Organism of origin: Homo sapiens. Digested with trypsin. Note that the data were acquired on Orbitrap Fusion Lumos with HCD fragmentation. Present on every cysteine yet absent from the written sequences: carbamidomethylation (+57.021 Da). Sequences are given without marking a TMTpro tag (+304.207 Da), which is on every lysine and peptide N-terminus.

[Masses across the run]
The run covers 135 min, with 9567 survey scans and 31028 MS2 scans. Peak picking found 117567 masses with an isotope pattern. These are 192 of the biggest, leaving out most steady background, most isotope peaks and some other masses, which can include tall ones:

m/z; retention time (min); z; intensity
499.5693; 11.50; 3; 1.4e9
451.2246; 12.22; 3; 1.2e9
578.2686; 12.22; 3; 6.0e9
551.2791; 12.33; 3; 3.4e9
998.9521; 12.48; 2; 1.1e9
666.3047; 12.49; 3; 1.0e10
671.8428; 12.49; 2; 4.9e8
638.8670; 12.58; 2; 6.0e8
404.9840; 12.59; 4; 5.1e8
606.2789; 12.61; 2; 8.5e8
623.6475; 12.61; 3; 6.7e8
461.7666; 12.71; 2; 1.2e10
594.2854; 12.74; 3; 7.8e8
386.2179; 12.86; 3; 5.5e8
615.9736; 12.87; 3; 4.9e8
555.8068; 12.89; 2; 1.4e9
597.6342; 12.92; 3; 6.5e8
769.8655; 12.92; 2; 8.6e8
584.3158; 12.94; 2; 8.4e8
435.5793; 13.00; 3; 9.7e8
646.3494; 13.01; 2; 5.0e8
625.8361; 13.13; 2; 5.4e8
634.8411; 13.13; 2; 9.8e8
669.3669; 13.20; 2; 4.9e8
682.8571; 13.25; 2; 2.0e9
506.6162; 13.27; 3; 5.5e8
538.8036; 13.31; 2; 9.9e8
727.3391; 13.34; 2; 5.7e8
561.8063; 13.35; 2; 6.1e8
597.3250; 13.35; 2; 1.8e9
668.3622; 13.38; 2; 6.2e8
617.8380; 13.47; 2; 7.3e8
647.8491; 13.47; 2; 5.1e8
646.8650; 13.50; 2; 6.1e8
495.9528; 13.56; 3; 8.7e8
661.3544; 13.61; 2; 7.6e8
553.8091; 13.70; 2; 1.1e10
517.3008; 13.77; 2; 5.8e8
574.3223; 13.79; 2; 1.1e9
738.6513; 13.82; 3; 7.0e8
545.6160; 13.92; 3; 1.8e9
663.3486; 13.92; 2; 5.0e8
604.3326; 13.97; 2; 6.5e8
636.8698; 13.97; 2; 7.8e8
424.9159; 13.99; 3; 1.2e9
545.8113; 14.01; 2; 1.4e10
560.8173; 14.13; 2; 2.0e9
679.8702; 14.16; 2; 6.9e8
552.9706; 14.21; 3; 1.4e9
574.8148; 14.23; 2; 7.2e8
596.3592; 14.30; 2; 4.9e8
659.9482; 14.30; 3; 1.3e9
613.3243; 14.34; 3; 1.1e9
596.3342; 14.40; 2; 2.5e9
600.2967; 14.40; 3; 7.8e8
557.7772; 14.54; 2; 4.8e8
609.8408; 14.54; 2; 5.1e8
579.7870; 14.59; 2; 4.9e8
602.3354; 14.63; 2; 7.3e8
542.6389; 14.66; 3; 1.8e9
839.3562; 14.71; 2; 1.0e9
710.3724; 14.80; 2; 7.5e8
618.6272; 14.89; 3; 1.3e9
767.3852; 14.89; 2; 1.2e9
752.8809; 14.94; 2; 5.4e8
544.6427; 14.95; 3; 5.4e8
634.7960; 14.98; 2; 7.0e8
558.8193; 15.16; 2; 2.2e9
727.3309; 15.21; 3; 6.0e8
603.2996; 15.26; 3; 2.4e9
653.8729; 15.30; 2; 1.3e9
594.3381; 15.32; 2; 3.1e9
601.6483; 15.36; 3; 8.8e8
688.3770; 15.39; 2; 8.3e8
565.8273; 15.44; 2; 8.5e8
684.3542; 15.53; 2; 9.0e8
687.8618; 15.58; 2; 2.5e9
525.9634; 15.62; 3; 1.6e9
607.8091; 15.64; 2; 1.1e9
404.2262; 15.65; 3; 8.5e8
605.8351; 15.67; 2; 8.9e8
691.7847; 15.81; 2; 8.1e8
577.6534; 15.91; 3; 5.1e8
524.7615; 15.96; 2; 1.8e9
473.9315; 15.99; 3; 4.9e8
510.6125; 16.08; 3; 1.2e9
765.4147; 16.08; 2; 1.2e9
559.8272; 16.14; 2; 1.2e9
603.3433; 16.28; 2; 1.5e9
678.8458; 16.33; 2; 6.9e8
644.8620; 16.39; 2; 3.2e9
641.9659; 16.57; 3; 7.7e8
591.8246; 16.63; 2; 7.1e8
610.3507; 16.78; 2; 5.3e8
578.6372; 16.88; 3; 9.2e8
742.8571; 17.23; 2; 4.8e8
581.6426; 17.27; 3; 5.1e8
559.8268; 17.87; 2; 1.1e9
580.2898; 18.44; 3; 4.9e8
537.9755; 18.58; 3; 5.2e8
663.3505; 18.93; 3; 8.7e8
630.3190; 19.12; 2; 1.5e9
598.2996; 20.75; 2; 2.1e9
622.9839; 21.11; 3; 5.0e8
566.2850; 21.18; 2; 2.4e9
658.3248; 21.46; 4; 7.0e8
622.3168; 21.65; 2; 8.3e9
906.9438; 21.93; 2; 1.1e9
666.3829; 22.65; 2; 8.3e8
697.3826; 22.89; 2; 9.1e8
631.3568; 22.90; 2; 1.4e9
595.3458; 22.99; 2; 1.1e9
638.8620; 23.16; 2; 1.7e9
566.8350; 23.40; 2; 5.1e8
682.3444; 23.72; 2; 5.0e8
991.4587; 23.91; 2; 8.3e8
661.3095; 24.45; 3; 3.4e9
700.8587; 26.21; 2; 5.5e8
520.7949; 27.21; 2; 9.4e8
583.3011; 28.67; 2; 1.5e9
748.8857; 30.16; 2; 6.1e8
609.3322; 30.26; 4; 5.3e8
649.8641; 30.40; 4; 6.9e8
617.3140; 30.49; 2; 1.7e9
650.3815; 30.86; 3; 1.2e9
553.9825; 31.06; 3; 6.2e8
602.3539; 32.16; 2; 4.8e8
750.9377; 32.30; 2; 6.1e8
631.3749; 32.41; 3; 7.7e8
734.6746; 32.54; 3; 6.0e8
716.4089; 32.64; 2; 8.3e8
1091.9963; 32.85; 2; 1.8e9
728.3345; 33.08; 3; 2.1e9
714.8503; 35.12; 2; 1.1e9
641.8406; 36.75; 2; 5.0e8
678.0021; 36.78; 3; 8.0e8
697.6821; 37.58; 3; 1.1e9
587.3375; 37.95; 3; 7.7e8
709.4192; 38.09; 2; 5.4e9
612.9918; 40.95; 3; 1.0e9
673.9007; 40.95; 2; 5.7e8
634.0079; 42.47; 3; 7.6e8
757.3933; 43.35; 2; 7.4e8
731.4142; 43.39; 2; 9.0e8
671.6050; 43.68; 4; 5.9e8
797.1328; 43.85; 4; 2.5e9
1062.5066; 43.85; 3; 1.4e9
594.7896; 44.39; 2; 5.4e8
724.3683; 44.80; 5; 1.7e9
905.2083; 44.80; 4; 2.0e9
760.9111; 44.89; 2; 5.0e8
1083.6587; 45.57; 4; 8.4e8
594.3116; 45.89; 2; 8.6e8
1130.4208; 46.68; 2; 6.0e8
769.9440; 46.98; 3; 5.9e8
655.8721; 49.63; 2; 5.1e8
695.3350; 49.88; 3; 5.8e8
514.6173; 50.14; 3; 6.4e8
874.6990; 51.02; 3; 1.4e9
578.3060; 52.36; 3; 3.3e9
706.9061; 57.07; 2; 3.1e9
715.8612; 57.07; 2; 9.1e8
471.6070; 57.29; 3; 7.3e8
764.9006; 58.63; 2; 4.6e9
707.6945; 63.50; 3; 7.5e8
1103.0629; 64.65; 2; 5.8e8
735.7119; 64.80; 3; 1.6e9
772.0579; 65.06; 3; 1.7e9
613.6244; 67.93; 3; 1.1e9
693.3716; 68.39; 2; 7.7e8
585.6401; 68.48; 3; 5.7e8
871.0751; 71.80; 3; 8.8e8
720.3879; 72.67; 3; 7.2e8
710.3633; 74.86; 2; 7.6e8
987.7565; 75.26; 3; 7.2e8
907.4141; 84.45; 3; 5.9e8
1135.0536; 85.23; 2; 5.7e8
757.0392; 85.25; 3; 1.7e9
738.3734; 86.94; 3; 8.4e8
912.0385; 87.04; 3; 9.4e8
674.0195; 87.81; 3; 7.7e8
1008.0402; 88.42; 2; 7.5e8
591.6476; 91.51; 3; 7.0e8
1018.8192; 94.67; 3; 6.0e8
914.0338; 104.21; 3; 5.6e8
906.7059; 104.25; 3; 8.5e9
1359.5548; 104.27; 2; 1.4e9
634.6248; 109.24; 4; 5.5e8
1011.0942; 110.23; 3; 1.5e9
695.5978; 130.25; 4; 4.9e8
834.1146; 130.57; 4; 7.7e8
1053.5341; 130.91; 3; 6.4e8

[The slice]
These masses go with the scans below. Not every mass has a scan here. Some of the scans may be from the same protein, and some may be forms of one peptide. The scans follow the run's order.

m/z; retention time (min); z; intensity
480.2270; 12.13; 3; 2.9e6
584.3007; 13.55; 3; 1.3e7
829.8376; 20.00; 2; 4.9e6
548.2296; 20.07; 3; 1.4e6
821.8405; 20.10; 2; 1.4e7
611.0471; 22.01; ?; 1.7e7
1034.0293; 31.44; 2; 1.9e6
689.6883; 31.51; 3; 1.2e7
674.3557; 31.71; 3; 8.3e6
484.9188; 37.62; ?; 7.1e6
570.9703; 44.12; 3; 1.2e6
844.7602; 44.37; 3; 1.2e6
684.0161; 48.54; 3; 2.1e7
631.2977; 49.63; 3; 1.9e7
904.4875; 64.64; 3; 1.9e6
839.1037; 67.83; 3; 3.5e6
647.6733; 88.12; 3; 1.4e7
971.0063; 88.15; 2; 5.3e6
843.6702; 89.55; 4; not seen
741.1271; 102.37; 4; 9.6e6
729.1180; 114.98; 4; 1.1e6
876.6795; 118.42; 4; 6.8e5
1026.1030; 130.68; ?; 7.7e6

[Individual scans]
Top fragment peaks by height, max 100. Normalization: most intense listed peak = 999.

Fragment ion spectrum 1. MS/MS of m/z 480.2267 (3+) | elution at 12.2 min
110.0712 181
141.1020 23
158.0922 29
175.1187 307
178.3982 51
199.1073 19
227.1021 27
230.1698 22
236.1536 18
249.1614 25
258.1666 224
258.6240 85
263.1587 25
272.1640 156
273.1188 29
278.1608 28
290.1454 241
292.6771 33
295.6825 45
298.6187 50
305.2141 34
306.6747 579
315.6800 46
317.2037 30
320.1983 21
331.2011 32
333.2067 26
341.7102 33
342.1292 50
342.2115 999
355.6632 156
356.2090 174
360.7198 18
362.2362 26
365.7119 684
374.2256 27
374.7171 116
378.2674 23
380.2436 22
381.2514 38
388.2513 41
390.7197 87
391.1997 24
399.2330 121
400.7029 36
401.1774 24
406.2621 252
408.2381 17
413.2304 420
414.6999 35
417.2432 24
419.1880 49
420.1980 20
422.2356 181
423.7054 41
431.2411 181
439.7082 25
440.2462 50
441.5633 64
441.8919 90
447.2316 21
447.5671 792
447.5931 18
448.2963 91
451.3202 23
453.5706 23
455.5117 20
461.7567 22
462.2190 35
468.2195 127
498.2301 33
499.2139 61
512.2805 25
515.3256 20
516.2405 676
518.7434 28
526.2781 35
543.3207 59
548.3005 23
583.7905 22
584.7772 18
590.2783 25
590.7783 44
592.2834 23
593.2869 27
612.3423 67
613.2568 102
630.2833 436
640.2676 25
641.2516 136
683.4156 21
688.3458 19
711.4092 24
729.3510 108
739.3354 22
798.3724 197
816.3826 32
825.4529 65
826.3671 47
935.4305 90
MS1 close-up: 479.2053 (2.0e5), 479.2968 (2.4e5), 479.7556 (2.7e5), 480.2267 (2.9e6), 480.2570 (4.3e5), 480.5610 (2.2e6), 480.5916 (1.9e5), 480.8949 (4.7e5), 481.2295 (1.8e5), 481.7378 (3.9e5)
Putative peptide: THS[+79.9663]VNPEDR (prob. 99%)
Peaks accounted for: [(447.57, "parent-H3PO4 3+"), (516.24, "y4"), (306.67, "b3-H3PO4 2+"), (630.28, "y5"), (413.23, "b5-H3PO4 2+"), (175.12, "y1"), (406.26, "b1"), (290.15, "y2"), (798.37, "y7-H3PO4"), (110.07, "immonium H"), (356.21, "b4-H3PO4 2+"), (272.16, "b2 2+"), (355.66, "b3 2+"), (468.22, "y8-H3PO4 2+"), (729.35, "y6"), (613.26, "y5-NH3"), (935.43, "y8-H3PO4"), (258.62, "y4 2+"), (612.34, "b3-H3PO4"), (825.45, "b5-H3PO4"), (499.21, "y4-NH3"), (543.32, "b2"), (342.13, "int PED"), (419.19, "y3"), (462.22, "b5 2+"), (526.28, "b7-H3PO4 2+"), (305.21, "intact tag"), (498.23, "y4-H2O"), (158.09, "y1-NH3"), (273.12, "y2-NH3"), (227.10, "int PE"), (263.16, "b2-H2O 2+"), (711.41, "b4-H3PO4"), (401.18, "y3-H2O"), (378.27, "a1"), (583.79, "b8-H3PO4 2+"), (461.76, "b6-H3PO4 2+"), (515.33, "a2"), (199.11, "int PE-CO")]

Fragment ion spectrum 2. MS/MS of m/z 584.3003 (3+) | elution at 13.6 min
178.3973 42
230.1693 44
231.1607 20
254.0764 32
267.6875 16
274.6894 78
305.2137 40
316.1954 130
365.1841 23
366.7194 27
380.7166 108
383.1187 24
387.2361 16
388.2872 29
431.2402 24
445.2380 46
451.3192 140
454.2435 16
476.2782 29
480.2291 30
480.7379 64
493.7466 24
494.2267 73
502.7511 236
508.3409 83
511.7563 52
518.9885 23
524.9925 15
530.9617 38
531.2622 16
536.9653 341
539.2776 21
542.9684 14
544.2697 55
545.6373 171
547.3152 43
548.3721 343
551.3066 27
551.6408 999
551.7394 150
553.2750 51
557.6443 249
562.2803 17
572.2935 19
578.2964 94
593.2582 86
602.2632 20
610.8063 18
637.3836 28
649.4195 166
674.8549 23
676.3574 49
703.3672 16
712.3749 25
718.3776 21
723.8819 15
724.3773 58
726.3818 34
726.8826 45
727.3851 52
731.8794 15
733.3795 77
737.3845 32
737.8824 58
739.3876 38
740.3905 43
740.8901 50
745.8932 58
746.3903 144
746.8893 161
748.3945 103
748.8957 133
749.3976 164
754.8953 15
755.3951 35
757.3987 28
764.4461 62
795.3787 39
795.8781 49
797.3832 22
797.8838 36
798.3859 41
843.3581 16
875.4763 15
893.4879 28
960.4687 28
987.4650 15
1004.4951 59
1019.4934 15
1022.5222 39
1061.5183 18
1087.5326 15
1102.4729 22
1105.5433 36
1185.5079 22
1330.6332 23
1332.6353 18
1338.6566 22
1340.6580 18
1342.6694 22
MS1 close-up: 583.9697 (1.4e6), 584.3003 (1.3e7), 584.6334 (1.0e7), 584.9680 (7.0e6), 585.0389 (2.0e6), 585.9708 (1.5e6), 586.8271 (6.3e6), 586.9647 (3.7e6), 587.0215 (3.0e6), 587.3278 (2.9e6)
Putative peptide: RTS[+79.9663]EEDTPK (prob. 80%); or RT[+79.9663]SEEDTPK (prob. 15%)
The peaks do not settle the modification site.
Peaks accounted for (best match): [(551.64, "parent-H3PO4 3+"), (548.37, "y2"), (502.75, "b6-H3PO4 2+"), (649.42, "y3"), (551.74, "b6 2+"), (451.32, "y1"), (316.20, "b3-H3PO4 2+"), (380.72, "b4-H3PO4 2+"), (578.30, "parent-H2O 3+"), (593.26, "b7-H2O 2+"), (274.69, "y2 2+"), (494.23, "b5 2+"), (764.45, "y4"), (1004.50, "b6-H3PO4"), (553.28, "b7-H3PO4 2+"), (445.24, "b5-H3PO4 2+"), (305.21, "intact tag"), (1022.52, "y6"), (1105.54, "b7-H3PO4"), (893.49, "y5"), (365.18, "b3 2+"), (1102.47, "b6"), (1185.51, "b7-H2O"), (231.16, "b1 2+"), (602.26, "b7 2+"), (875.48, "y5-H2O")]

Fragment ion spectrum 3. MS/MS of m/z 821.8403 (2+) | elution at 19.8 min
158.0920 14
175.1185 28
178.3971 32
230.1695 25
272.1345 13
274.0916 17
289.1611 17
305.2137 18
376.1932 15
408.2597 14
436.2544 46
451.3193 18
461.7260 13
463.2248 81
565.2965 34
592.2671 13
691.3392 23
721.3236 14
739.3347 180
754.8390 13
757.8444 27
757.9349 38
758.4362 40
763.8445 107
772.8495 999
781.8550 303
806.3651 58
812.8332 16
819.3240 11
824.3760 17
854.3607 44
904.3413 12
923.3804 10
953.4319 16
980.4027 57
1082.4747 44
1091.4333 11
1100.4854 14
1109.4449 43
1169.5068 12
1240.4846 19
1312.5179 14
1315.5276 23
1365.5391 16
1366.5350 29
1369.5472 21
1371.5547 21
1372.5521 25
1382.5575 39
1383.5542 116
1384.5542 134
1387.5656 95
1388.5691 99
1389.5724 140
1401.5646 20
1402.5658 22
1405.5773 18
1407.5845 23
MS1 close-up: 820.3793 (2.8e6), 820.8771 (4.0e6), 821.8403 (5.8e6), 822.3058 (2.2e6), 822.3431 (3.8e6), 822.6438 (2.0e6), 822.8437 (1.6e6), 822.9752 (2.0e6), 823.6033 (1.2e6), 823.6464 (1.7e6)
Putative peptide: MEGS[+79.9663]DFESSGGR (prob. 99%)
Peaks accounted for: [(772.85, "parent-H3PO4 2+"), (739.33, "y7"), (463.22, "y5"), (806.37, "b5-H3PO4"), (980.40, "y10-H3PO4"), (436.25, "b1"), (1082.47, "b7-H3PO4"), (854.36, "y8"), (1109.44, "y11-H3PO4"), (565.30, "b2"), (175.12, "y1"), (691.34, "b4-H3PO4"), (305.21, "intact tag"), (289.16, "y3"), (953.43, "b6-H3PO4"), (812.83, "parent-H2O 2+"), (376.19, "y4"), (158.09, "y1-NH3"), (721.32, "y7-H2O"), (408.26, "a1"), (592.27, "y6"), (272.13, "y3-NH3"), (904.34, "b5"), (1169.51, "b8-H3PO4"), (923.38, "y9-H3PO4")]

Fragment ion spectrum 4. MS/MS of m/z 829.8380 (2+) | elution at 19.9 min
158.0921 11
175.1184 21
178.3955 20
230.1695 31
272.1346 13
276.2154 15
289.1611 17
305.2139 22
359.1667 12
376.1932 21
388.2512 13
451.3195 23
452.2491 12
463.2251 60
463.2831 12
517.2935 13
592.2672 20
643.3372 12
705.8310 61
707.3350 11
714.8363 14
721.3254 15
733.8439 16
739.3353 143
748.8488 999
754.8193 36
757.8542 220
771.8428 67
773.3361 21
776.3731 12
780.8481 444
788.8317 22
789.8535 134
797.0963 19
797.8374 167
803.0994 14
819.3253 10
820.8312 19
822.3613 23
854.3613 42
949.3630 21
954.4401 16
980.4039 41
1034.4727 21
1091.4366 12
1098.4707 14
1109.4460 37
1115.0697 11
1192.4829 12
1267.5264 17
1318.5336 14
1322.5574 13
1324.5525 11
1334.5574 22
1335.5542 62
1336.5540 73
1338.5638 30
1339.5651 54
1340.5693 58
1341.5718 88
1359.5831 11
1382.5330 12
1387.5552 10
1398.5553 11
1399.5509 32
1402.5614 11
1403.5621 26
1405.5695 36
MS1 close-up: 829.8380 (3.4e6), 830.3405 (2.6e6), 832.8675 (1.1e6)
Relative to scan 3, the neutral mass is about 16.00 Da heavier. Shared peaks include scan 3's y1, y3, y4, y5, y6, y7 and y8. Shifted by that mass: scan 3's b1 to 452.25.
Putative peptide: M[+15.9949]EGS[+79.9663]DFESSGGR (prob. 99%)
Peaks accounted for: [(780.85, "parent-H3PO4 2+"), (797.84, "parent-CH4SO 2+"), (739.34, "y7"), (463.23, "y5"), (854.36, "y8"), (980.40, "y10-H3PO4"), (1109.45, "y11-H3PO4"), (822.36, "b5-H3PO4"), (305.21, "intact tag"), (175.12, "y1"), (376.19, "y4"), (592.27, "y6"), (820.83, "parent-H2O 2+"), (289.16, "y3"), (721.33, "y7-H2O"), (1098.47, "b7-H3PO4"), (517.29, "b2-CH4SO"), (272.13, "y3-NH3"), (452.25, "b1"), (359.17, "y4-NH3"), (707.34, "b4-H3PO4"), (158.09, "y1-NH3")]

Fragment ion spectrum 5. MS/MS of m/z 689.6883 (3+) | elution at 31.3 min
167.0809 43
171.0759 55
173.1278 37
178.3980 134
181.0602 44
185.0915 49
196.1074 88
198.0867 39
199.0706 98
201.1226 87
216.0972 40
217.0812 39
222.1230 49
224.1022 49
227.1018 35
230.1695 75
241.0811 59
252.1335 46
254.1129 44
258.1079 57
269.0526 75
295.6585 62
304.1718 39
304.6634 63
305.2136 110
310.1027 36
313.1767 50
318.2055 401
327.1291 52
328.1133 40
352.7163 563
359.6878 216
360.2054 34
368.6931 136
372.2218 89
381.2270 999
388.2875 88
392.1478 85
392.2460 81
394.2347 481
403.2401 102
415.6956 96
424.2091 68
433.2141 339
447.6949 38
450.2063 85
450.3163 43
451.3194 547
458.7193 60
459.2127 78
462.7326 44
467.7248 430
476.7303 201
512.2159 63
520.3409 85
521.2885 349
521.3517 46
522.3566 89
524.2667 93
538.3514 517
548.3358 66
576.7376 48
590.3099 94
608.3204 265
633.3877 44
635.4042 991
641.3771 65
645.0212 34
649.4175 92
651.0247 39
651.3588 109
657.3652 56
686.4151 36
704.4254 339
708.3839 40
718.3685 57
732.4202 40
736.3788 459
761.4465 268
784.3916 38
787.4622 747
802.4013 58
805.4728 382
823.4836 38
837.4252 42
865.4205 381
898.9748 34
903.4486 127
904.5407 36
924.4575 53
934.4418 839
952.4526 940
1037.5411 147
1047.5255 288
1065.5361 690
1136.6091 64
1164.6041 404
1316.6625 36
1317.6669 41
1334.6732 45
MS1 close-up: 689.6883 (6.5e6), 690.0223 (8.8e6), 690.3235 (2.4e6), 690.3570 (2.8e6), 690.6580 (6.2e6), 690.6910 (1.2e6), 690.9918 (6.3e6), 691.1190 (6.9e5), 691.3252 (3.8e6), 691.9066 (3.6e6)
Putative peptide: SESQESLVTS[+79.9663]PSK (prob. 99%)
Peaks accounted for: [(635.40, "y3"), (952.45, "b6"), (934.44, "b6-H2O"), (1065.54, "b7"), (352.72, "y4-H3PO4 2+"), (451.32, "y1"), (538.35, "y2"), (736.38, "b4"), (1164.60, "b8"), (318.21, "y3 2+"), (805.47, "y5-H3PO4"), (865.42, "b5"), (521.29, "b2"), (704.43, "y4-H3PO4"), (1047.53, "b7-H2O"), (608.32, "b3"), (1037.54, "a7"), (903.45, "y5"), (305.21, "intact tag"), (403.24, "y5-H3PO4 2+"), (199.07, "int ES-H2O"), (590.31, "b3-H2O"), (201.12, "int SL"), (520.34, "y2-H2O"), (392.25, "b1"), (269.05, "int TS[+79.9663]"), (1136.61, "a8"), (802.40, "y4"), (718.37, "b4-H2O"), (258.11, "int QE"), (924.46, "a6"), (185.09, "int PS"), (1334.67, "b10-H3PO4"), (167.08, "int PS-H2O"), (837.43, "a5"), (216.10, "int SQ"), (708.38, "a4"), (198.09, "int SQ-H2O"), (217.08, "int ES"), (784.39, "y4-H2O"), (173.13, "int SL-CO"), (904.54, "y6-H3PO4")]

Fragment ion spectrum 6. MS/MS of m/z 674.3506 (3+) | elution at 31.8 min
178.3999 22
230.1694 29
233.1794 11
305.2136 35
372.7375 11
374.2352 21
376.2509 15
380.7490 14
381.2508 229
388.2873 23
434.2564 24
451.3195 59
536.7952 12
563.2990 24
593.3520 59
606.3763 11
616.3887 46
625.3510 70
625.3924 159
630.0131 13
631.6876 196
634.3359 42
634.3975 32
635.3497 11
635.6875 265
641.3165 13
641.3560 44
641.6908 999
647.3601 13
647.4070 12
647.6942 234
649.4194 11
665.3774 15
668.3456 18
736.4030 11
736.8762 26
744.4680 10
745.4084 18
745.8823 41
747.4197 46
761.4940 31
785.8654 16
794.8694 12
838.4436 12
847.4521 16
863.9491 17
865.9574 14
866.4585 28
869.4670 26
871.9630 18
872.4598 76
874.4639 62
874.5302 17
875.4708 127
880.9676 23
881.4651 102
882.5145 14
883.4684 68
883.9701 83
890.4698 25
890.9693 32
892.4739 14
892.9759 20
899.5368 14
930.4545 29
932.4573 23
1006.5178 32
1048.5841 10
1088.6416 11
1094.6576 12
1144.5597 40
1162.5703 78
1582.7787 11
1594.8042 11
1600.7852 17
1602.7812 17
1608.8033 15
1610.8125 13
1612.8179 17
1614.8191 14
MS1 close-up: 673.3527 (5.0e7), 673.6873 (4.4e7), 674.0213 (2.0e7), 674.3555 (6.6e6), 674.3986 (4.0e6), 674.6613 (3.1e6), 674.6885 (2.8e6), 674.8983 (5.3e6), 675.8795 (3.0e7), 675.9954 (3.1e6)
Putative peptide: EEALQMSS[+79.9663]PGRK (prob. 75%); or EEALQMS[+79.9663]SPGRK (prob. 20%)
The peaks do not settle the modification site.
Peaks accounted for (best match): [(641.69, "parent-H3PO4 3+"), (381.25, "y4 2+"), (875.47, "b5"), (1162.57, "b8-H3PO4"), (451.32, "y1"), (747.42, "b4"), (634.34, "b3"), (305.21, "intact tag"), (1006.52, "b6"), (761.49, "y4"), (736.88, "b11-H3PO4 2+"), (563.30, "b2"), (434.26, "b1"), (668.35, "parent-H2O 3+"), (745.41, "y11-H3PO4 2+"), (785.87, "b11 2+"), (372.74, "y4-NH3 2+"), (1048.58, "y7-H3PO4"), (744.47, "y4-NH3")]

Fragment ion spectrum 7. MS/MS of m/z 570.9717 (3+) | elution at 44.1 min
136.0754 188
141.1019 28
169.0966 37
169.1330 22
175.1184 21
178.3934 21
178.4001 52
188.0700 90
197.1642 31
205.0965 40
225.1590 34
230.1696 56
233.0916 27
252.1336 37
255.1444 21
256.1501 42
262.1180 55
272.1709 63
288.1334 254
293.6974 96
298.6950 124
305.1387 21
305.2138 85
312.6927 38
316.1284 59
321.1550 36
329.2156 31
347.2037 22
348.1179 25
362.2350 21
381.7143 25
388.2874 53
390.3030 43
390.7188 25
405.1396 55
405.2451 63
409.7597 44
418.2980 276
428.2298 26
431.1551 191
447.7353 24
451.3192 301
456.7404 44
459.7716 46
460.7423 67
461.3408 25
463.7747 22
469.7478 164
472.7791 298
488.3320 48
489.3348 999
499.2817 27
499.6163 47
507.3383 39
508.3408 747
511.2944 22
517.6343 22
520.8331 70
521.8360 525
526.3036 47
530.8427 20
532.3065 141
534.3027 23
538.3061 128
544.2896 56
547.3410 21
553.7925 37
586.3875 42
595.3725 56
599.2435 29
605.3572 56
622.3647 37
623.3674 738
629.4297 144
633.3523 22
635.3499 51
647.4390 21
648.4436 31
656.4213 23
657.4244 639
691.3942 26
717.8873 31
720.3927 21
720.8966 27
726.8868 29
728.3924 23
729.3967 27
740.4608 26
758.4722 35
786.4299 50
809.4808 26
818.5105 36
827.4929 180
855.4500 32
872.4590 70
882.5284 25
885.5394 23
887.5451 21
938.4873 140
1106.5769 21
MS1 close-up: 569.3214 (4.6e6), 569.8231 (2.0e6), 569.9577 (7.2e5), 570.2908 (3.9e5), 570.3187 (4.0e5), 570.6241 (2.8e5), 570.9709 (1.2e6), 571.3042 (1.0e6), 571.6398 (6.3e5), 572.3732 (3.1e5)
Putative peptide: LAPATS[+79.9663]YDGK (prob. 99%)
Peaks accounted for: [(489.33, "b2"), (508.34, "y2"), (623.37, "y3"), (657.42, "b4"), (451.32, "y1"), (418.30, "b1"), (136.08, "immonium Y"), (827.49, "b6-H3PO4"), (629.43, "a4"), (538.31, "parent-H3PO4 3+"), (305.21, "intact tag"), (605.36, "y3-H2O"), (786.43, "y4"), (390.30, "a1"), (586.39, "b3"), (169.10, "int AP"), (758.47, "b5"), (855.45, "y5-H3PO4"), (141.10, "int AP-CO"), (740.46, "b5-H2O"), (428.23, "y5-H3PO4 2+"), (461.34, "a2")]

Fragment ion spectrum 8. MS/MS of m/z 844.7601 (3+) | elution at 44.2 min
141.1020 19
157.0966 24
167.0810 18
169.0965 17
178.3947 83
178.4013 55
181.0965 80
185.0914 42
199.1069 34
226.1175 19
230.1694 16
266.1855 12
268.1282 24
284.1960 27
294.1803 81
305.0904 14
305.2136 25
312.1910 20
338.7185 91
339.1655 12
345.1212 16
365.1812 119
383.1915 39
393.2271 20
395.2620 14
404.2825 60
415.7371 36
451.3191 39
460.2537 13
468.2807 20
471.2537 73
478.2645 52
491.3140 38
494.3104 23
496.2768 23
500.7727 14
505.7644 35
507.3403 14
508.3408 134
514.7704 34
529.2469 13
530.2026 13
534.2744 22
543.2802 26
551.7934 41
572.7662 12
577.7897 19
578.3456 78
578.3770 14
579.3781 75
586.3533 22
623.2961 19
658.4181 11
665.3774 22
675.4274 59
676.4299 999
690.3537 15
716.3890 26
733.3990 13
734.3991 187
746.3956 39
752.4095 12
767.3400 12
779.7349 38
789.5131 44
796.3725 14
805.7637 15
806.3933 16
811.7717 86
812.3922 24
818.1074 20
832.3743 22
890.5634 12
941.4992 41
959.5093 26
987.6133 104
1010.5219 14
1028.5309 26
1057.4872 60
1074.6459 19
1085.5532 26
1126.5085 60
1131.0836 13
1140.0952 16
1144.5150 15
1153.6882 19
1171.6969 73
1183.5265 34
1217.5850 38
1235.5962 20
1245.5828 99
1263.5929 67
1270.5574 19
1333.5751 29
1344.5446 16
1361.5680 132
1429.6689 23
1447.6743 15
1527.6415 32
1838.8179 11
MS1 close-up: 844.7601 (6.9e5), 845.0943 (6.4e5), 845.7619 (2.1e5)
Putative peptide: VSSSS[+79.9663]PQSGCPSPTIPAGK (prob. 98%)
Peaks accounted for: [(676.43, "y4"), (734.40, "b5-H3PO4"), (508.34, "y2"), (1361.57, "b10"), (987.61, "y7"), (338.72, "y4 2+"), (294.18, "int PTI-H2O"), (181.10, "int PT-H2O"), (578.35, "b3"), (579.38, "y3"), (1171.70, "y9"), (1263.59, "b10-H3PO4"), (1126.51, "b8-H2O"), (1057.49, "b7"), (404.28, "b1"), (789.51, "y5"), (185.09, "int PS"), (451.32, "y1"), (383.19, "int PSPT"), (491.31, "b2"), (199.11, "int PT"), (1183.53, "b9-H2O"), (1527.64, "b12-H2O"), (1333.58, "a10"), (959.51, "b7-H3PO4"), (305.21, "intact tag"), (157.10, "int PS-CO"), (494.31, "y7 2+"), (496.28, "int PSPTI"), (832.37, "b5"), (586.35, "y9 2+"), (665.38, "b4"), (312.19, "int PTI"), (1074.65, "y8"), (141.10, "int PA-CO"), (226.12, "int PQ"), (1153.69, "y9-H2O"), (167.08, "int PS-H2O"), (169.10, "int PA"), (1344.54, "b10-NH3"), (345.12, "int CPS"), (1447.67, "b12-H3PO4"), (1144.52, "b8"), (305.09, "int SGC"), (395.26, "y5 2+"), (530.20, "int PQSGC"), (890.56, "y6"), (1838.82, "b15-H2O"), (658.42, "y4-H2O")]

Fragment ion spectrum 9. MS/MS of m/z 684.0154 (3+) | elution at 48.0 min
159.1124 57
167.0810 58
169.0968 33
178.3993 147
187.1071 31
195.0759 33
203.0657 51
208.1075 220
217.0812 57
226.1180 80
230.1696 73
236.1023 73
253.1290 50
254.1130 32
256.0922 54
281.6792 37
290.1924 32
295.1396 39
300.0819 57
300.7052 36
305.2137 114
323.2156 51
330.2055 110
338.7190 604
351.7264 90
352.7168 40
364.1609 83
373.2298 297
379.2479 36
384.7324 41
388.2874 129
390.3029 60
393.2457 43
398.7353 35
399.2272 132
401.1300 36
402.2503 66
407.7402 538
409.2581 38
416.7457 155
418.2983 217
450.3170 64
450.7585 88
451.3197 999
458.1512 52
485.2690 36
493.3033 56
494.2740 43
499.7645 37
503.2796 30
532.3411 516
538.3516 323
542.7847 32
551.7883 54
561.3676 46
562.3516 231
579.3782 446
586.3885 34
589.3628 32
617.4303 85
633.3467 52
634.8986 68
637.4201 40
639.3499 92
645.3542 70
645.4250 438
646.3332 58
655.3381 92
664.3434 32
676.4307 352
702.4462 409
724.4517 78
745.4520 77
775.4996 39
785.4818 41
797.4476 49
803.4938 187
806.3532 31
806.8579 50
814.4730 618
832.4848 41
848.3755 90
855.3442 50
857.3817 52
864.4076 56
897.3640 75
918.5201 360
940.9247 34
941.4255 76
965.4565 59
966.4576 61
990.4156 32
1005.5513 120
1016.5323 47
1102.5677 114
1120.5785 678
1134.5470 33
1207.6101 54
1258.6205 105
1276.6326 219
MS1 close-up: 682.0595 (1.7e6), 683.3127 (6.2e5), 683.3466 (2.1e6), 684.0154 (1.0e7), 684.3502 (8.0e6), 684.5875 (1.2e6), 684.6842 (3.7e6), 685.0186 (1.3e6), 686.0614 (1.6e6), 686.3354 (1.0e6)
Putative peptide: LNLGTDSDSS[+79.9663]PQK (prob. 99%)
Peaks accounted for: [(451.32, "y1"), (1120.58, "b8"), (338.72, "y3 2+"), (532.34, "b2"), (579.38, "y2"), (645.43, "b3"), (702.45, "b4"), (918.52, "b6"), (676.43, "y3"), (373.23, "y4-H3PO4 2+"), (562.35, "y2-NH3"), (1276.63, "b10-H3PO4"), (418.30, "b1"), (803.49, "b5"), (416.75, "y5-H3PO4 2+"), (1005.55, "b7"), (1102.57, "b8-H2O"), (305.21, "intact tag"), (330.21, "y3-NH3 2+"), (617.43, "a3"), (226.12, "int PQ"), (745.45, "y4-H3PO4"), (390.30, "a1"), (217.08, "int TD"), (1207.61, "b9"), (203.07, "int DS"), (561.37, "y2-H2O"), (785.48, "b5-H2O"), (832.48, "y5-H3PO4"), (775.50, "a5"), (281.68, "y2-NH3 2+"), (290.19, "y2 2+")]

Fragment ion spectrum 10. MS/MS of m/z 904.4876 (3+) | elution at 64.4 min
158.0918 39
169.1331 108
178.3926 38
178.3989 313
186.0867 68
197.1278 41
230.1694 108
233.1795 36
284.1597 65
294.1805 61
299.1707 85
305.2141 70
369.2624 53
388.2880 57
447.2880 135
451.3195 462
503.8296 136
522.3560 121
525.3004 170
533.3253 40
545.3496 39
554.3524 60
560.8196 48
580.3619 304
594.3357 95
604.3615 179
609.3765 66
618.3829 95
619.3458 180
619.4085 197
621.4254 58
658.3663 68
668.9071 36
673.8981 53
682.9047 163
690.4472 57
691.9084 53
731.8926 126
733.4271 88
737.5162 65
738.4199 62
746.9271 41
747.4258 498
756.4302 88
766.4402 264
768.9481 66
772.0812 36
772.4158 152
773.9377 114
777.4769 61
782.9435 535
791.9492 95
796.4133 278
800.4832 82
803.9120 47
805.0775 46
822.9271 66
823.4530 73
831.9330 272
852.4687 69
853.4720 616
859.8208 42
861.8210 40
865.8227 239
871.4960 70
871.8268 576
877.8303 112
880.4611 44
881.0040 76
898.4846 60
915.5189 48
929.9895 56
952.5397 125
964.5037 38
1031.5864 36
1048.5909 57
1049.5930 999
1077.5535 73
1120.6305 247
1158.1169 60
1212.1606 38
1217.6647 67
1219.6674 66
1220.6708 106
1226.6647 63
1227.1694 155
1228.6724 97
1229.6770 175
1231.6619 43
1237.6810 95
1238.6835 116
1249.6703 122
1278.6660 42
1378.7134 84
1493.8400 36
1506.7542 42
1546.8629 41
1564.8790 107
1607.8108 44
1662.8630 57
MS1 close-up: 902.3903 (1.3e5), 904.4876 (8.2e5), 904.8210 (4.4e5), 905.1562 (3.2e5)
Putative peptide: KSS[+79.9663]LTQEEAPVSWEK (prob. 80%); or KS[+79.9663]SLTQEEAPVSWEK (prob. 15%)
The peaks do not settle the modification site.
Peaks accounted for (best match): [(1049.59, "y6"), (853.47, "y4"), (871.83, "parent-H3PO4 3+"), (782.94, "b9-H3PO4 2+"), (747.43, "b8-H3PO4 2+"), (451.32, "y1"), (580.36, "y2"), (796.41, "b8 2+"), (831.93, "b9 2+"), (766.44, "y3"), (1120.63, "y7"), (525.30, "y6 2+"), (682.90, "b7-H3PO4 2+"), (503.83, "b4-H3PO4 2+"), (447.29, "b3-H3PO4 2+"), (731.89, "b7 2+"), (952.54, "y5"), (1249.67, "y8"), (169.13, "int PV-CO"), (1564.88, "b9-H3PO4"), (594.34, "b5-H2O 2+"), (618.38, "b6-H3PO4 2+"), (1378.71, "y9"), (881.00, "b11-H3PO4 2+"), (305.21, "intact tag"), (658.37, "b6-H2O 2+"), (822.93, "b9-H2O 2+"), (737.52, "b1"), (284.16, "int PVS"), (554.35, "b5-H3PO4 2+"), (898.48, "parent-H2O 3+"), (1662.86, "b9"), (929.99, "b11 2+"), (369.26, "b1 2+"), (560.82, "y7 2+"), (880.46, "b10 2+"), (1607.81, "y11"), (1231.66, "y8-H2O"), (197.13, "int PV"), (964.50, "b12-H2O 2+"), (1493.84, "b8-H3PO4"), (1031.59, "y6-H2O")]

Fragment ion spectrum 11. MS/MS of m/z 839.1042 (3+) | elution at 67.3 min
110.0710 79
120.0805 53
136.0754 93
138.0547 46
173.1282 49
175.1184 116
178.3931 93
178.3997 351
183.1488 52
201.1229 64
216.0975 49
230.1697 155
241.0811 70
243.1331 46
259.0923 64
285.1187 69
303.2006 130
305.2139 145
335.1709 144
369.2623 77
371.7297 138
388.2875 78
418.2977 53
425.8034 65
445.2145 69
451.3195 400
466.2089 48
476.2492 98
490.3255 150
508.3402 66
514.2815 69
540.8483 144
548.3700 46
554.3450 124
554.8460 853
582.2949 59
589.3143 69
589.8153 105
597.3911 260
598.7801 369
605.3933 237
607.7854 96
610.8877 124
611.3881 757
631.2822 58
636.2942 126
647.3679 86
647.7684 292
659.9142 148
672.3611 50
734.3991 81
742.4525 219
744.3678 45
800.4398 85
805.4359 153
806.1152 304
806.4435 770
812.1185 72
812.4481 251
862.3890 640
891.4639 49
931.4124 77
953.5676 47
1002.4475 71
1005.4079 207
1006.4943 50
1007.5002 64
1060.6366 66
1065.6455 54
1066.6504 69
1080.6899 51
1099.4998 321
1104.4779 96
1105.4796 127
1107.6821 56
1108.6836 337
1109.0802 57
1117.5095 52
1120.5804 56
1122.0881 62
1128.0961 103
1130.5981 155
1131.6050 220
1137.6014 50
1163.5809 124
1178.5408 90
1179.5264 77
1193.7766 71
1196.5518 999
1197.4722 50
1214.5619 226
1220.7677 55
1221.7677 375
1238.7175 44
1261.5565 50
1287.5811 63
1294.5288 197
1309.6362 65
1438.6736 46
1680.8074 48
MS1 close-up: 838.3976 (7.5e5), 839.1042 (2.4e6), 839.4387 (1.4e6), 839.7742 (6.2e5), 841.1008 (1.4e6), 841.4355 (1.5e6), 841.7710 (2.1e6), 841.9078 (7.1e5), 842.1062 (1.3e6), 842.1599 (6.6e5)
Putative peptide: KLEEIPPAS[+79.9663]PEMAQMR (prob. 99%)
Peaks accounted for: [(1196.55, "y11-H3PO4"), (554.85, "b4 2+"), (806.44, "parent-H3PO4 3+"), (611.39, "b5 2+"), (862.39, "y7"), (1221.77, "b5"), (598.78, "y11-H3PO4 2+"), (1108.68, "b4"), (1099.50, "y10-H3PO4"), (647.77, "y11 2+"), (1294.53, "y11"), (490.33, "b3 2+"), (659.91, "b6 2+"), (305.21, "intact tag"), (636.29, "y5"), (175.12, "y1"), (369.26, "b1 2+"), (931.41, "y8-H3PO4"), (1002.45, "y9-H3PO4"), (1193.78, "a5"), (241.08, "int EE-H2O"), (1309.64, "y12-H3PO4"), (425.80, "b2 2+"), (259.09, "int EE"), (1080.69, "a4"), (1197.47, "y10"), (466.21, "y8-H3PO4 2+"), (1680.81, "y15-H3PO4"), (1438.67, "y13-H3PO4"), (243.13, "int LE")]

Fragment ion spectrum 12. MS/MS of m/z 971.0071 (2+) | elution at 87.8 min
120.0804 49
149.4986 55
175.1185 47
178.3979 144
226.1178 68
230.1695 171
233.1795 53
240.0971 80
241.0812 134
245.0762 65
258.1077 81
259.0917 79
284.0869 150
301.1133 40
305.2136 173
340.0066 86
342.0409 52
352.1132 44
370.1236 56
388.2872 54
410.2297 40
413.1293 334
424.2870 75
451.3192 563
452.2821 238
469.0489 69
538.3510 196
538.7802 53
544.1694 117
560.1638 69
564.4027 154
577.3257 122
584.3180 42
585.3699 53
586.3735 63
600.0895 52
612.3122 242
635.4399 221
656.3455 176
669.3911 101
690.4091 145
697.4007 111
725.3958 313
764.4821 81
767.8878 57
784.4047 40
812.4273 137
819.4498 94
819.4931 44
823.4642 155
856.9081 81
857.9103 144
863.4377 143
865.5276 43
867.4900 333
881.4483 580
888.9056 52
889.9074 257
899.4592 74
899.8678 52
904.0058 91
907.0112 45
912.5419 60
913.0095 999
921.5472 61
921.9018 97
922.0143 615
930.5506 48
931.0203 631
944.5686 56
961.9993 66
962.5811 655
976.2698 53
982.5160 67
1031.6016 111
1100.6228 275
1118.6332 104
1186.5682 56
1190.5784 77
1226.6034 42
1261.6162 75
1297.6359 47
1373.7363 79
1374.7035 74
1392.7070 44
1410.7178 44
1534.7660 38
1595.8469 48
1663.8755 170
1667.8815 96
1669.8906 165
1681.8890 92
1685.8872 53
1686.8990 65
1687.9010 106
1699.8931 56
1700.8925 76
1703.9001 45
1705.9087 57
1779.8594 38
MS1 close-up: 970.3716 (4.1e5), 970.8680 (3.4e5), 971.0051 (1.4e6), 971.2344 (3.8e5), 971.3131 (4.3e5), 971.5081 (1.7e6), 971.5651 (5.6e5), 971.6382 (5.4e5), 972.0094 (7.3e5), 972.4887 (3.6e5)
Putative peptide: FCLSS[+79.9663]PTEALK (prob. 99%)
Peaks accounted for: [(962.58, "y6"), (922.01, "parent-H3PO4 2+"), (881.45, "b5-H3PO4"), (451.32, "y1"), (725.40, "b3"), (612.31, "b2"), (452.28, "b1"), (635.44, "y3"), (656.35, "y9-H2O 2+"), (305.21, "intact tag"), (564.40, "y2"), (812.43, "b4"), (697.40, "a3"), (1031.60, "y7-H3PO4"), (1118.63, "y8-H3PO4"), (764.48, "y4"), (424.29, "a1"), (962.00, "parent-H2O 2+"), (944.57, "y6-H2O"), (120.08, "immonium F"), (1392.71, "b10-H3PO4"), (865.53, "y5"), (584.32, "a2")]

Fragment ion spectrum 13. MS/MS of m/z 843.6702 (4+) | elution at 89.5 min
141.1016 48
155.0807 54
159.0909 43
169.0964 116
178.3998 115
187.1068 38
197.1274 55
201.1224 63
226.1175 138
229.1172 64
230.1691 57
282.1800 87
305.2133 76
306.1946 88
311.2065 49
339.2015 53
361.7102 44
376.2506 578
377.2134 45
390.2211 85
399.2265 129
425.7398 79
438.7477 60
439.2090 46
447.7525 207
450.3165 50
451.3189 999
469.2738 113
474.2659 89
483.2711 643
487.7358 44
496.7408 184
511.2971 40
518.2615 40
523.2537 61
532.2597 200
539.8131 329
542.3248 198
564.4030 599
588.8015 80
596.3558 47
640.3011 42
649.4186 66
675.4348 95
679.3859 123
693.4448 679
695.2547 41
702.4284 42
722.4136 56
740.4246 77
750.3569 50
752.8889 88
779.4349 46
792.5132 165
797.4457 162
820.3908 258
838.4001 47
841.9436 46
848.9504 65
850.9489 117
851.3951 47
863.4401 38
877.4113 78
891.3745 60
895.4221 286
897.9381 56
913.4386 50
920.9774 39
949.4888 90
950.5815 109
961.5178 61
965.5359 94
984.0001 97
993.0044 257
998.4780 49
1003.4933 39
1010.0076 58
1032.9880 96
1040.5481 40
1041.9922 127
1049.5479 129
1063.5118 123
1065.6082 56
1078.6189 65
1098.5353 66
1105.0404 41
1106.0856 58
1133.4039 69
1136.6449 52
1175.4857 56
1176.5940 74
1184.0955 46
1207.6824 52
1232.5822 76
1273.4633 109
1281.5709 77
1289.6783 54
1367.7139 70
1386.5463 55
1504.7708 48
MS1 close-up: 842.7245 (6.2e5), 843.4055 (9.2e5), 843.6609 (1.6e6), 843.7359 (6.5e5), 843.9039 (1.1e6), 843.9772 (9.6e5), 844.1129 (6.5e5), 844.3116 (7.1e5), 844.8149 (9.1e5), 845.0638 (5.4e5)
Putative peptide: APS[+79.9663]PTGPALISGAS[+79.9663]PVHCAADGTVELK (prob. 99%)
Peaks accounted for: [(451.32, "y1"), (693.44, "y3"), (564.40, "y2"), (376.25, "b1"), (895.42, "b6"), (820.39, "b5-H2O"), (993.00, "y17-H3PO4 2+"), (542.32, "b3-H3PO4"), (792.51, "y4"), (797.45, "b6-H3PO4"), (226.12, "int GPA"), (1049.55, "y18-H3PO4 2+"), (1041.99, "y17 2+"), (1063.51, "b8"), (850.95, "y13 2+"), (169.10, "int PA"), (950.58, "y6"), (1032.99, "y17-H2O 2+"), (675.43, "y3-H2O"), (965.54, "b8-H3PO4"), (949.49, "y16-H3PO4 2+"), (752.89, "y11 2+"), (282.18, "int PAL"), (877.41, "b6-H2O"), (740.42, "b5-H3PO4"), (1281.57, "b23-H2O 2+"), (305.21, "intact tag"), (1176.59, "b9"), (1367.71, "y10"), (1098.54, "y18 2+"), (1078.62, "b9-H3PO4"), (229.12, "int VE"), (201.12, "int IS"), (1106.09, "y19-H3PO4 2+"), (1065.61, "y7"), (197.13, "int PV"), (1289.68, "b10"), (155.08, "int GP"), (339.20, "int GPAL"), (1207.68, "y9"), (1136.64, "y8"), (998.48, "y16 2+"), (141.10, "int PA-CO"), (1504.77, "b13"), (838.40, "b5"), (841.94, "y13-H2O 2+"), (640.30, "b3"), (1105.04, "b20-H3PO4 2+"), (920.98, "y15-H3PO4 2+")]

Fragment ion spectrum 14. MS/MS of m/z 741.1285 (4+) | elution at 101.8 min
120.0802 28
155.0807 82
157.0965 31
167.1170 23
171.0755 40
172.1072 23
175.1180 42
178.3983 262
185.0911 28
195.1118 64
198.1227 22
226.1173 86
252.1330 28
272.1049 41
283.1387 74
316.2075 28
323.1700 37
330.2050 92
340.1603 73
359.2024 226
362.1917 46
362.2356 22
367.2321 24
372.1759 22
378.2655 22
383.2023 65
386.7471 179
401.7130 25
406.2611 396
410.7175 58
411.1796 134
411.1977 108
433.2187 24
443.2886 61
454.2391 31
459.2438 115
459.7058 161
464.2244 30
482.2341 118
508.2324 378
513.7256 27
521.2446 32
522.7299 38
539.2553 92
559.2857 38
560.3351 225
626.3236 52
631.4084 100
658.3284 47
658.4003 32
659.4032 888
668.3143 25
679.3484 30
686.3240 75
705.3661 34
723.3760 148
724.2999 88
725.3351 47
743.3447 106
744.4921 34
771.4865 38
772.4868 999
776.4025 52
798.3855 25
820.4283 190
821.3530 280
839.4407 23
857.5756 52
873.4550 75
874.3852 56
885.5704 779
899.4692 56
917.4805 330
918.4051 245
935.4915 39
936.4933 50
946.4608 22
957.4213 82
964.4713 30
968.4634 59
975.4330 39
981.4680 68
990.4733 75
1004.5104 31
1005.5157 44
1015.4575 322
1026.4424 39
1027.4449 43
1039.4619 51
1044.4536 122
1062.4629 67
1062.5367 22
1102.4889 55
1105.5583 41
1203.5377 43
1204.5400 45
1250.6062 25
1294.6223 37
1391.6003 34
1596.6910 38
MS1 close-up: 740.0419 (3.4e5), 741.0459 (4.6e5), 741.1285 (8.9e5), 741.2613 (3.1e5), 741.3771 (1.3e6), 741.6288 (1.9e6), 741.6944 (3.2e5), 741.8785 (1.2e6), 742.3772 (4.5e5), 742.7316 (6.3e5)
Putative peptide: TPGVLLPGAGGAAGFGMTSPPPPTS[+79.9663]PSR (prob. 90%); or TPGVLLPGAGGAAGFGMTSPPPPT[+79.9663]SPSR (prob. 5%)
The peaks do not settle the modification site.
Peaks accounted for (best match): [(772.49, "b5"), (659.40, "b4"), (885.57, "b6"), (406.26, "b1"), (508.23, "y9 2+"), (917.48, "y9-H3PO4"), (1015.46, "y9"), (821.35, "y7"), (918.41, "y8"), (359.20, "y3"), (560.34, "b3"), (820.43, "y8-H3PO4"), (459.71, "y8 2+"), (723.38, "y7-H3PO4"), (411.18, "y7 2+"), (459.24, "y9-H3PO4 2+"), (411.20, "int PGAGGA"), (631.41, "a4"), (724.30, "y6"), (226.12, "int PGA"), (155.08, "int PG"), (283.14, "int PGAG"), (340.16, "int PGAGG"), (195.11, "int PP"), (410.72, "y8-H3PO4 2+"), (1102.49, "y10"), (626.32, "y6-H3PO4"), (857.58, "a6"), (362.19, "y7-H3PO4 2+"), (1204.54, "y11 isotope"), (1203.54, "y11"), (175.12, "y1"), (1105.56, "y11-H3PO4"), (1391.60, "y13"), (744.49, "a5"), (1004.51, "y10-H3PO4"), (157.10, "int GV"), (120.08, "immonium F"), (185.09, "int SP"), (367.23, "int PGVL"), (167.12, "int PP-CO"), (378.27, "a1")]

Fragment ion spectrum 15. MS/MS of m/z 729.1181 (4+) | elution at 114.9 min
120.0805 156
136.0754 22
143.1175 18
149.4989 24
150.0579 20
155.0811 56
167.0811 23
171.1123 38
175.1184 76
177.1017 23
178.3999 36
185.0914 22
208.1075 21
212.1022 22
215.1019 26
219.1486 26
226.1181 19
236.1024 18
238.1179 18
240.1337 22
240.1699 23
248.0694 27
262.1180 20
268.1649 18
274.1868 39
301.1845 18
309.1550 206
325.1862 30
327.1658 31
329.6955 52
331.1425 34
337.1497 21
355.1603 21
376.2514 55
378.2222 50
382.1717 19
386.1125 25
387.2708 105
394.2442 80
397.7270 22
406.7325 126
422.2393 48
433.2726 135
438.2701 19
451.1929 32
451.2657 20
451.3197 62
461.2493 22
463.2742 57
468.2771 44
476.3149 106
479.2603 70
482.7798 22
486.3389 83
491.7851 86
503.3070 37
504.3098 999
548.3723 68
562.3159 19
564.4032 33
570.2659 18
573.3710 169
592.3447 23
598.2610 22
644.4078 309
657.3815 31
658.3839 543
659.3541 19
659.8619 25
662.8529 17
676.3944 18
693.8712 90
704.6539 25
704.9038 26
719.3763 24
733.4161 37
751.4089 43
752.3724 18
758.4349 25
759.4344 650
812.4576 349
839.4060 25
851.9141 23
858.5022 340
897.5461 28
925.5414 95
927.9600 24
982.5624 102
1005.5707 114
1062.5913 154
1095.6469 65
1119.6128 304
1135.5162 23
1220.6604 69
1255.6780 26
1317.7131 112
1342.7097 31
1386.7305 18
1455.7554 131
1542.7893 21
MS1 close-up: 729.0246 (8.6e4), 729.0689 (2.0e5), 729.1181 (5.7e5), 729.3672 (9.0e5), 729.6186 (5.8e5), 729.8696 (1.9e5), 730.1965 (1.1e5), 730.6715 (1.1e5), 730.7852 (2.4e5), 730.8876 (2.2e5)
Putative peptide: AGAPGPGLGLCSSS[+79.9663]PTGGFVDASVLVR (prob. 95%)
Peaks accounted for: [(504.31, "b3"), (759.43, "y7"), (658.38, "b5"), (812.46, "b7"), (858.50, "y8"), (644.41, "y6"), (1119.61, "y11"), (309.16, "int PGPG"), (573.37, "y5"), (120.08, "immonium F"), (1062.59, "y10"), (433.27, "b2"), (1005.57, "y9"), (1317.71, "y13"), (476.31, "a3"), (387.27, "y3"), (982.56, "b9"), (925.54, "b8"), (693.87, "y14-H3PO4 2+"), (486.34, "y4"), (175.12, "y1"), (479.26, "int PGPGLG"), (1220.66, "y12"), (1095.65, "b10"), (155.08, "int PG"), (376.25, "b1"), (422.24, "int PGPGL"), (274.19, "y2"), (171.11, "int GL"), (331.14, "int GLC"), (1342.71, "b12"), (325.19, "int GPGL"), (897.55, "a8"), (248.07, "int CS"), (215.10, "int VD"), (1255.68, "b11"), (659.86, "y13 2+ isotope"), (212.10, "int GPG"), (262.12, "int GGF"), (438.27, "int PGLGL"), (226.12, "int GAP"), (659.35, "y13 2+"), (143.12, "int GL-CO"), (268.16, "int PGL"), (1386.73, "y14-H3PO4")]

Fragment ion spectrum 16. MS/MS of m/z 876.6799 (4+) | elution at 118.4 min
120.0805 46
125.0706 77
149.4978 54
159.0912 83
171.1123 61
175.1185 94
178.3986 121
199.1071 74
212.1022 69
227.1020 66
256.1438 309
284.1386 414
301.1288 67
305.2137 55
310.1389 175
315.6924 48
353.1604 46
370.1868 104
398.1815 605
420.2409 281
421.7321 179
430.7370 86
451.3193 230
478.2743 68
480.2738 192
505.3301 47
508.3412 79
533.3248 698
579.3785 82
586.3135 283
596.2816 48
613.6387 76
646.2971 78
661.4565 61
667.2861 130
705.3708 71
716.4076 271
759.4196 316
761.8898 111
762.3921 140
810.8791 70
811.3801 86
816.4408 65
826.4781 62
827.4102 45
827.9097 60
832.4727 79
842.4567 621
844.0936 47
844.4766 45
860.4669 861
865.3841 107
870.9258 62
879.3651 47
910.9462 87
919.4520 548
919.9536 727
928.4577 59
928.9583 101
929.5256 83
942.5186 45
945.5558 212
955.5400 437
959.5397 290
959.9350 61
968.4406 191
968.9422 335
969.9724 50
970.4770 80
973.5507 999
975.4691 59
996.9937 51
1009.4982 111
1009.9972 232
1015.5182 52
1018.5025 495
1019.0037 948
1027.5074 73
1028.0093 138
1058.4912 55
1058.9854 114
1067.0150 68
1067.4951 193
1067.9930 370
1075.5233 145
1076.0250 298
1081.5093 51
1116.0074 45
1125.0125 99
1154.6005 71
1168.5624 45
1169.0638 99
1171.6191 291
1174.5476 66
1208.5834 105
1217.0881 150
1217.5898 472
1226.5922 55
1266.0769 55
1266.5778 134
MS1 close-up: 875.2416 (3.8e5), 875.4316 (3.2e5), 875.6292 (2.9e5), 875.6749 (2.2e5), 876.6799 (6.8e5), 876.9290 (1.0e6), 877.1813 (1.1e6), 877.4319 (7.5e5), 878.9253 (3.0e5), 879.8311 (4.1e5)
Putative peptide: DLPETIPWNPTPSMGGPGT[+79.9663]PDSRPPFLSR (prob. 99%)
Peaks accounted for: [(973.55, "b6"), (1019.00, "y20-H3PO4 2+ isotope"), (860.47, "b5"), (919.95, "y18-H3PO4 2+ isotope"), (533.32, "b2"), (842.46, "b5-H2O"), (398.18, "int PWN"), (919.45, "y18-H3PO4 2+"), (1018.50, "y20-H3PO4 2+"), (955.54, "b6-H2O"), (284.14, "int PW"), (1067.99, "y20 2+ isotope"), (968.94, "y18 2+ isotope"), (759.42, "b4"), (256.14, "int PW-CO"), (1076.03, "y21-H3PO4 2+ isotope"), (1171.62, "y10"), (959.54, "y8"), (586.31, "y10 2+"), (420.24, "b1"), (716.41, "y6"), (945.56, "a6"), (1067.50, "y20 2+"), (480.27, "y8 2+"), (968.44, "y18 2+"), (1217.09, "y23-H3PO4 2+"), (1075.52, "y21-H3PO4 2+"), (762.39, "y15-H3PO4 2+ isotope"), (1266.58, "y23 2+ isotope"), (1058.99, "y20-NH3 2+"), (761.89, "y15-H3PO4 2+"), (1169.06, "y22-H3PO4 2+ isotope"), (175.12, "y1"), (811.38, "y15 2+ isotope"), (159.09, "immonium W"), (970.48, "y19-H3PO4 2+ isotope"), (832.47, "a5"), (199.11, "int PT"), (1154.60, "y10-NH3"), (810.88, "y15 2+"), (212.10, "int NP"), (301.13, "int WN"), (227.10, "int PE"), (870.93, "y17-H3PO4 2+"), (959.94, "y18-NH3 2+"), (171.11, "int PT-CO"), (827.91, "y16-H3PO4 2+ isotope"), (305.21, "intact tag"), (1058.49, "y20-H2O 2+"), (1266.08, "y23 2+"), (969.97, "y19-H3PO4 2+"), (596.28, "int PWNPT"), (505.33, "a2"), (120.08, "immonium F"), (1116.01, "y21-NH3 2+"), (827.41, "y16-H3PO4 2+"), (942.52, "y8-NH3"), (1168.56, "y22-H3PO4 2+")]

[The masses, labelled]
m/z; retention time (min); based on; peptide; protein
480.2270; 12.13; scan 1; THS[+79.9663]VNPEDR; ASXL2
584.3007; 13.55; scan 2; RTS[+79.9663]EEDTPK (site uncertain); ING5
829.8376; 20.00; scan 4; M[+15.9949]EGS[+79.9663]DFESSGGR; ING5
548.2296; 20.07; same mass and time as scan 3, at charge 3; MEGS[+79.9663]DFESSGGR; ING5
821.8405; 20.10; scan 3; MEGS[+79.9663]DFESSGGR; ING5
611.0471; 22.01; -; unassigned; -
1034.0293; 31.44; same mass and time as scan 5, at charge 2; SESQESLVTS[+79.9663]PSK; ASXL2
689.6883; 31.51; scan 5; SESQESLVTS[+79.9663]PSK; ASXL2
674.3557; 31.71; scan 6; EEALQMSS[+79.9663]PGRK (site uncertain); ASXL2
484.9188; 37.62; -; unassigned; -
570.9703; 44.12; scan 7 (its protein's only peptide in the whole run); LAPATS[+79.9663]YDGK; FHIP2B (rests on one peptide)
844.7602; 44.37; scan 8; VSSSS[+79.9663]PQSGCPSPTIPAGK; ASXL2
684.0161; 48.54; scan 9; LNLGTDSDSS[+79.9663]PQK; PKN1
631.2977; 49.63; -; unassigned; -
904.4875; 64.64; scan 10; KSS[+79.9663]LTQEEAPVSWEK (site uncertain); ASXL2
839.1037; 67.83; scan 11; KLEEIPPAS[+79.9663]PEMAQMR; EP400 (or a close relative)
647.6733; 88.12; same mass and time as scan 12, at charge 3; FCLSS[+79.9663]PTEALK; ASXL2
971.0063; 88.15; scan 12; FCLSS[+79.9663]PTEALK; ASXL2
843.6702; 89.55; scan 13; APS[+79.9663]PTGPALISGAS[+79.9663]PVHCAADGTVELK; ASXL2
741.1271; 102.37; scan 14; TPGVLLPGAGGAAGFGMTSPPPPTS[+79.9663]PSR (site uncertain); EP400 (or a close relative)
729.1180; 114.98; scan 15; AGAPGPGLGLCSSS[+79.9663]PTGGFVDASVLVR; EP400
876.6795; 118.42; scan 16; DLPETIPWNPTPSMGGPGT[+79.9663]PDSRPPFLSR; PKN1
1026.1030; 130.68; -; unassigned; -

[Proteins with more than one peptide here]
- Scans 1, 5, 6, 8, 10, 12 and 13: 7 peptides of Putative Polycomb group protein ASXL2 (ASXL2, Q76L83). These scans cover residues 135-153, 433-444, 515-527, 569-583, 832-858 and 1141-1160 of its 1435 residues.
- Scans 2, 3 and 4: 2 peptides of Inhibitor of growth protein 5 (ING5, Q8WYH8). These scans cover residues 115-126 and 146-154 of its 240 residues.
- Scans 9 and 16: 2 peptides of Serine/threonine-protein kinase N1 (PKN1, Q16512). These scans cover residues 335-363 and 553-565 of its 942 residues.
- Scans 11, 14 and 15: 3 peptides of E1A-binding protein p400 (EP400, Q96L91). These scans cover residues 152-178, 297-324 and 350-365 of its 3159 residues. 2 of the peptides could also come from a close relative.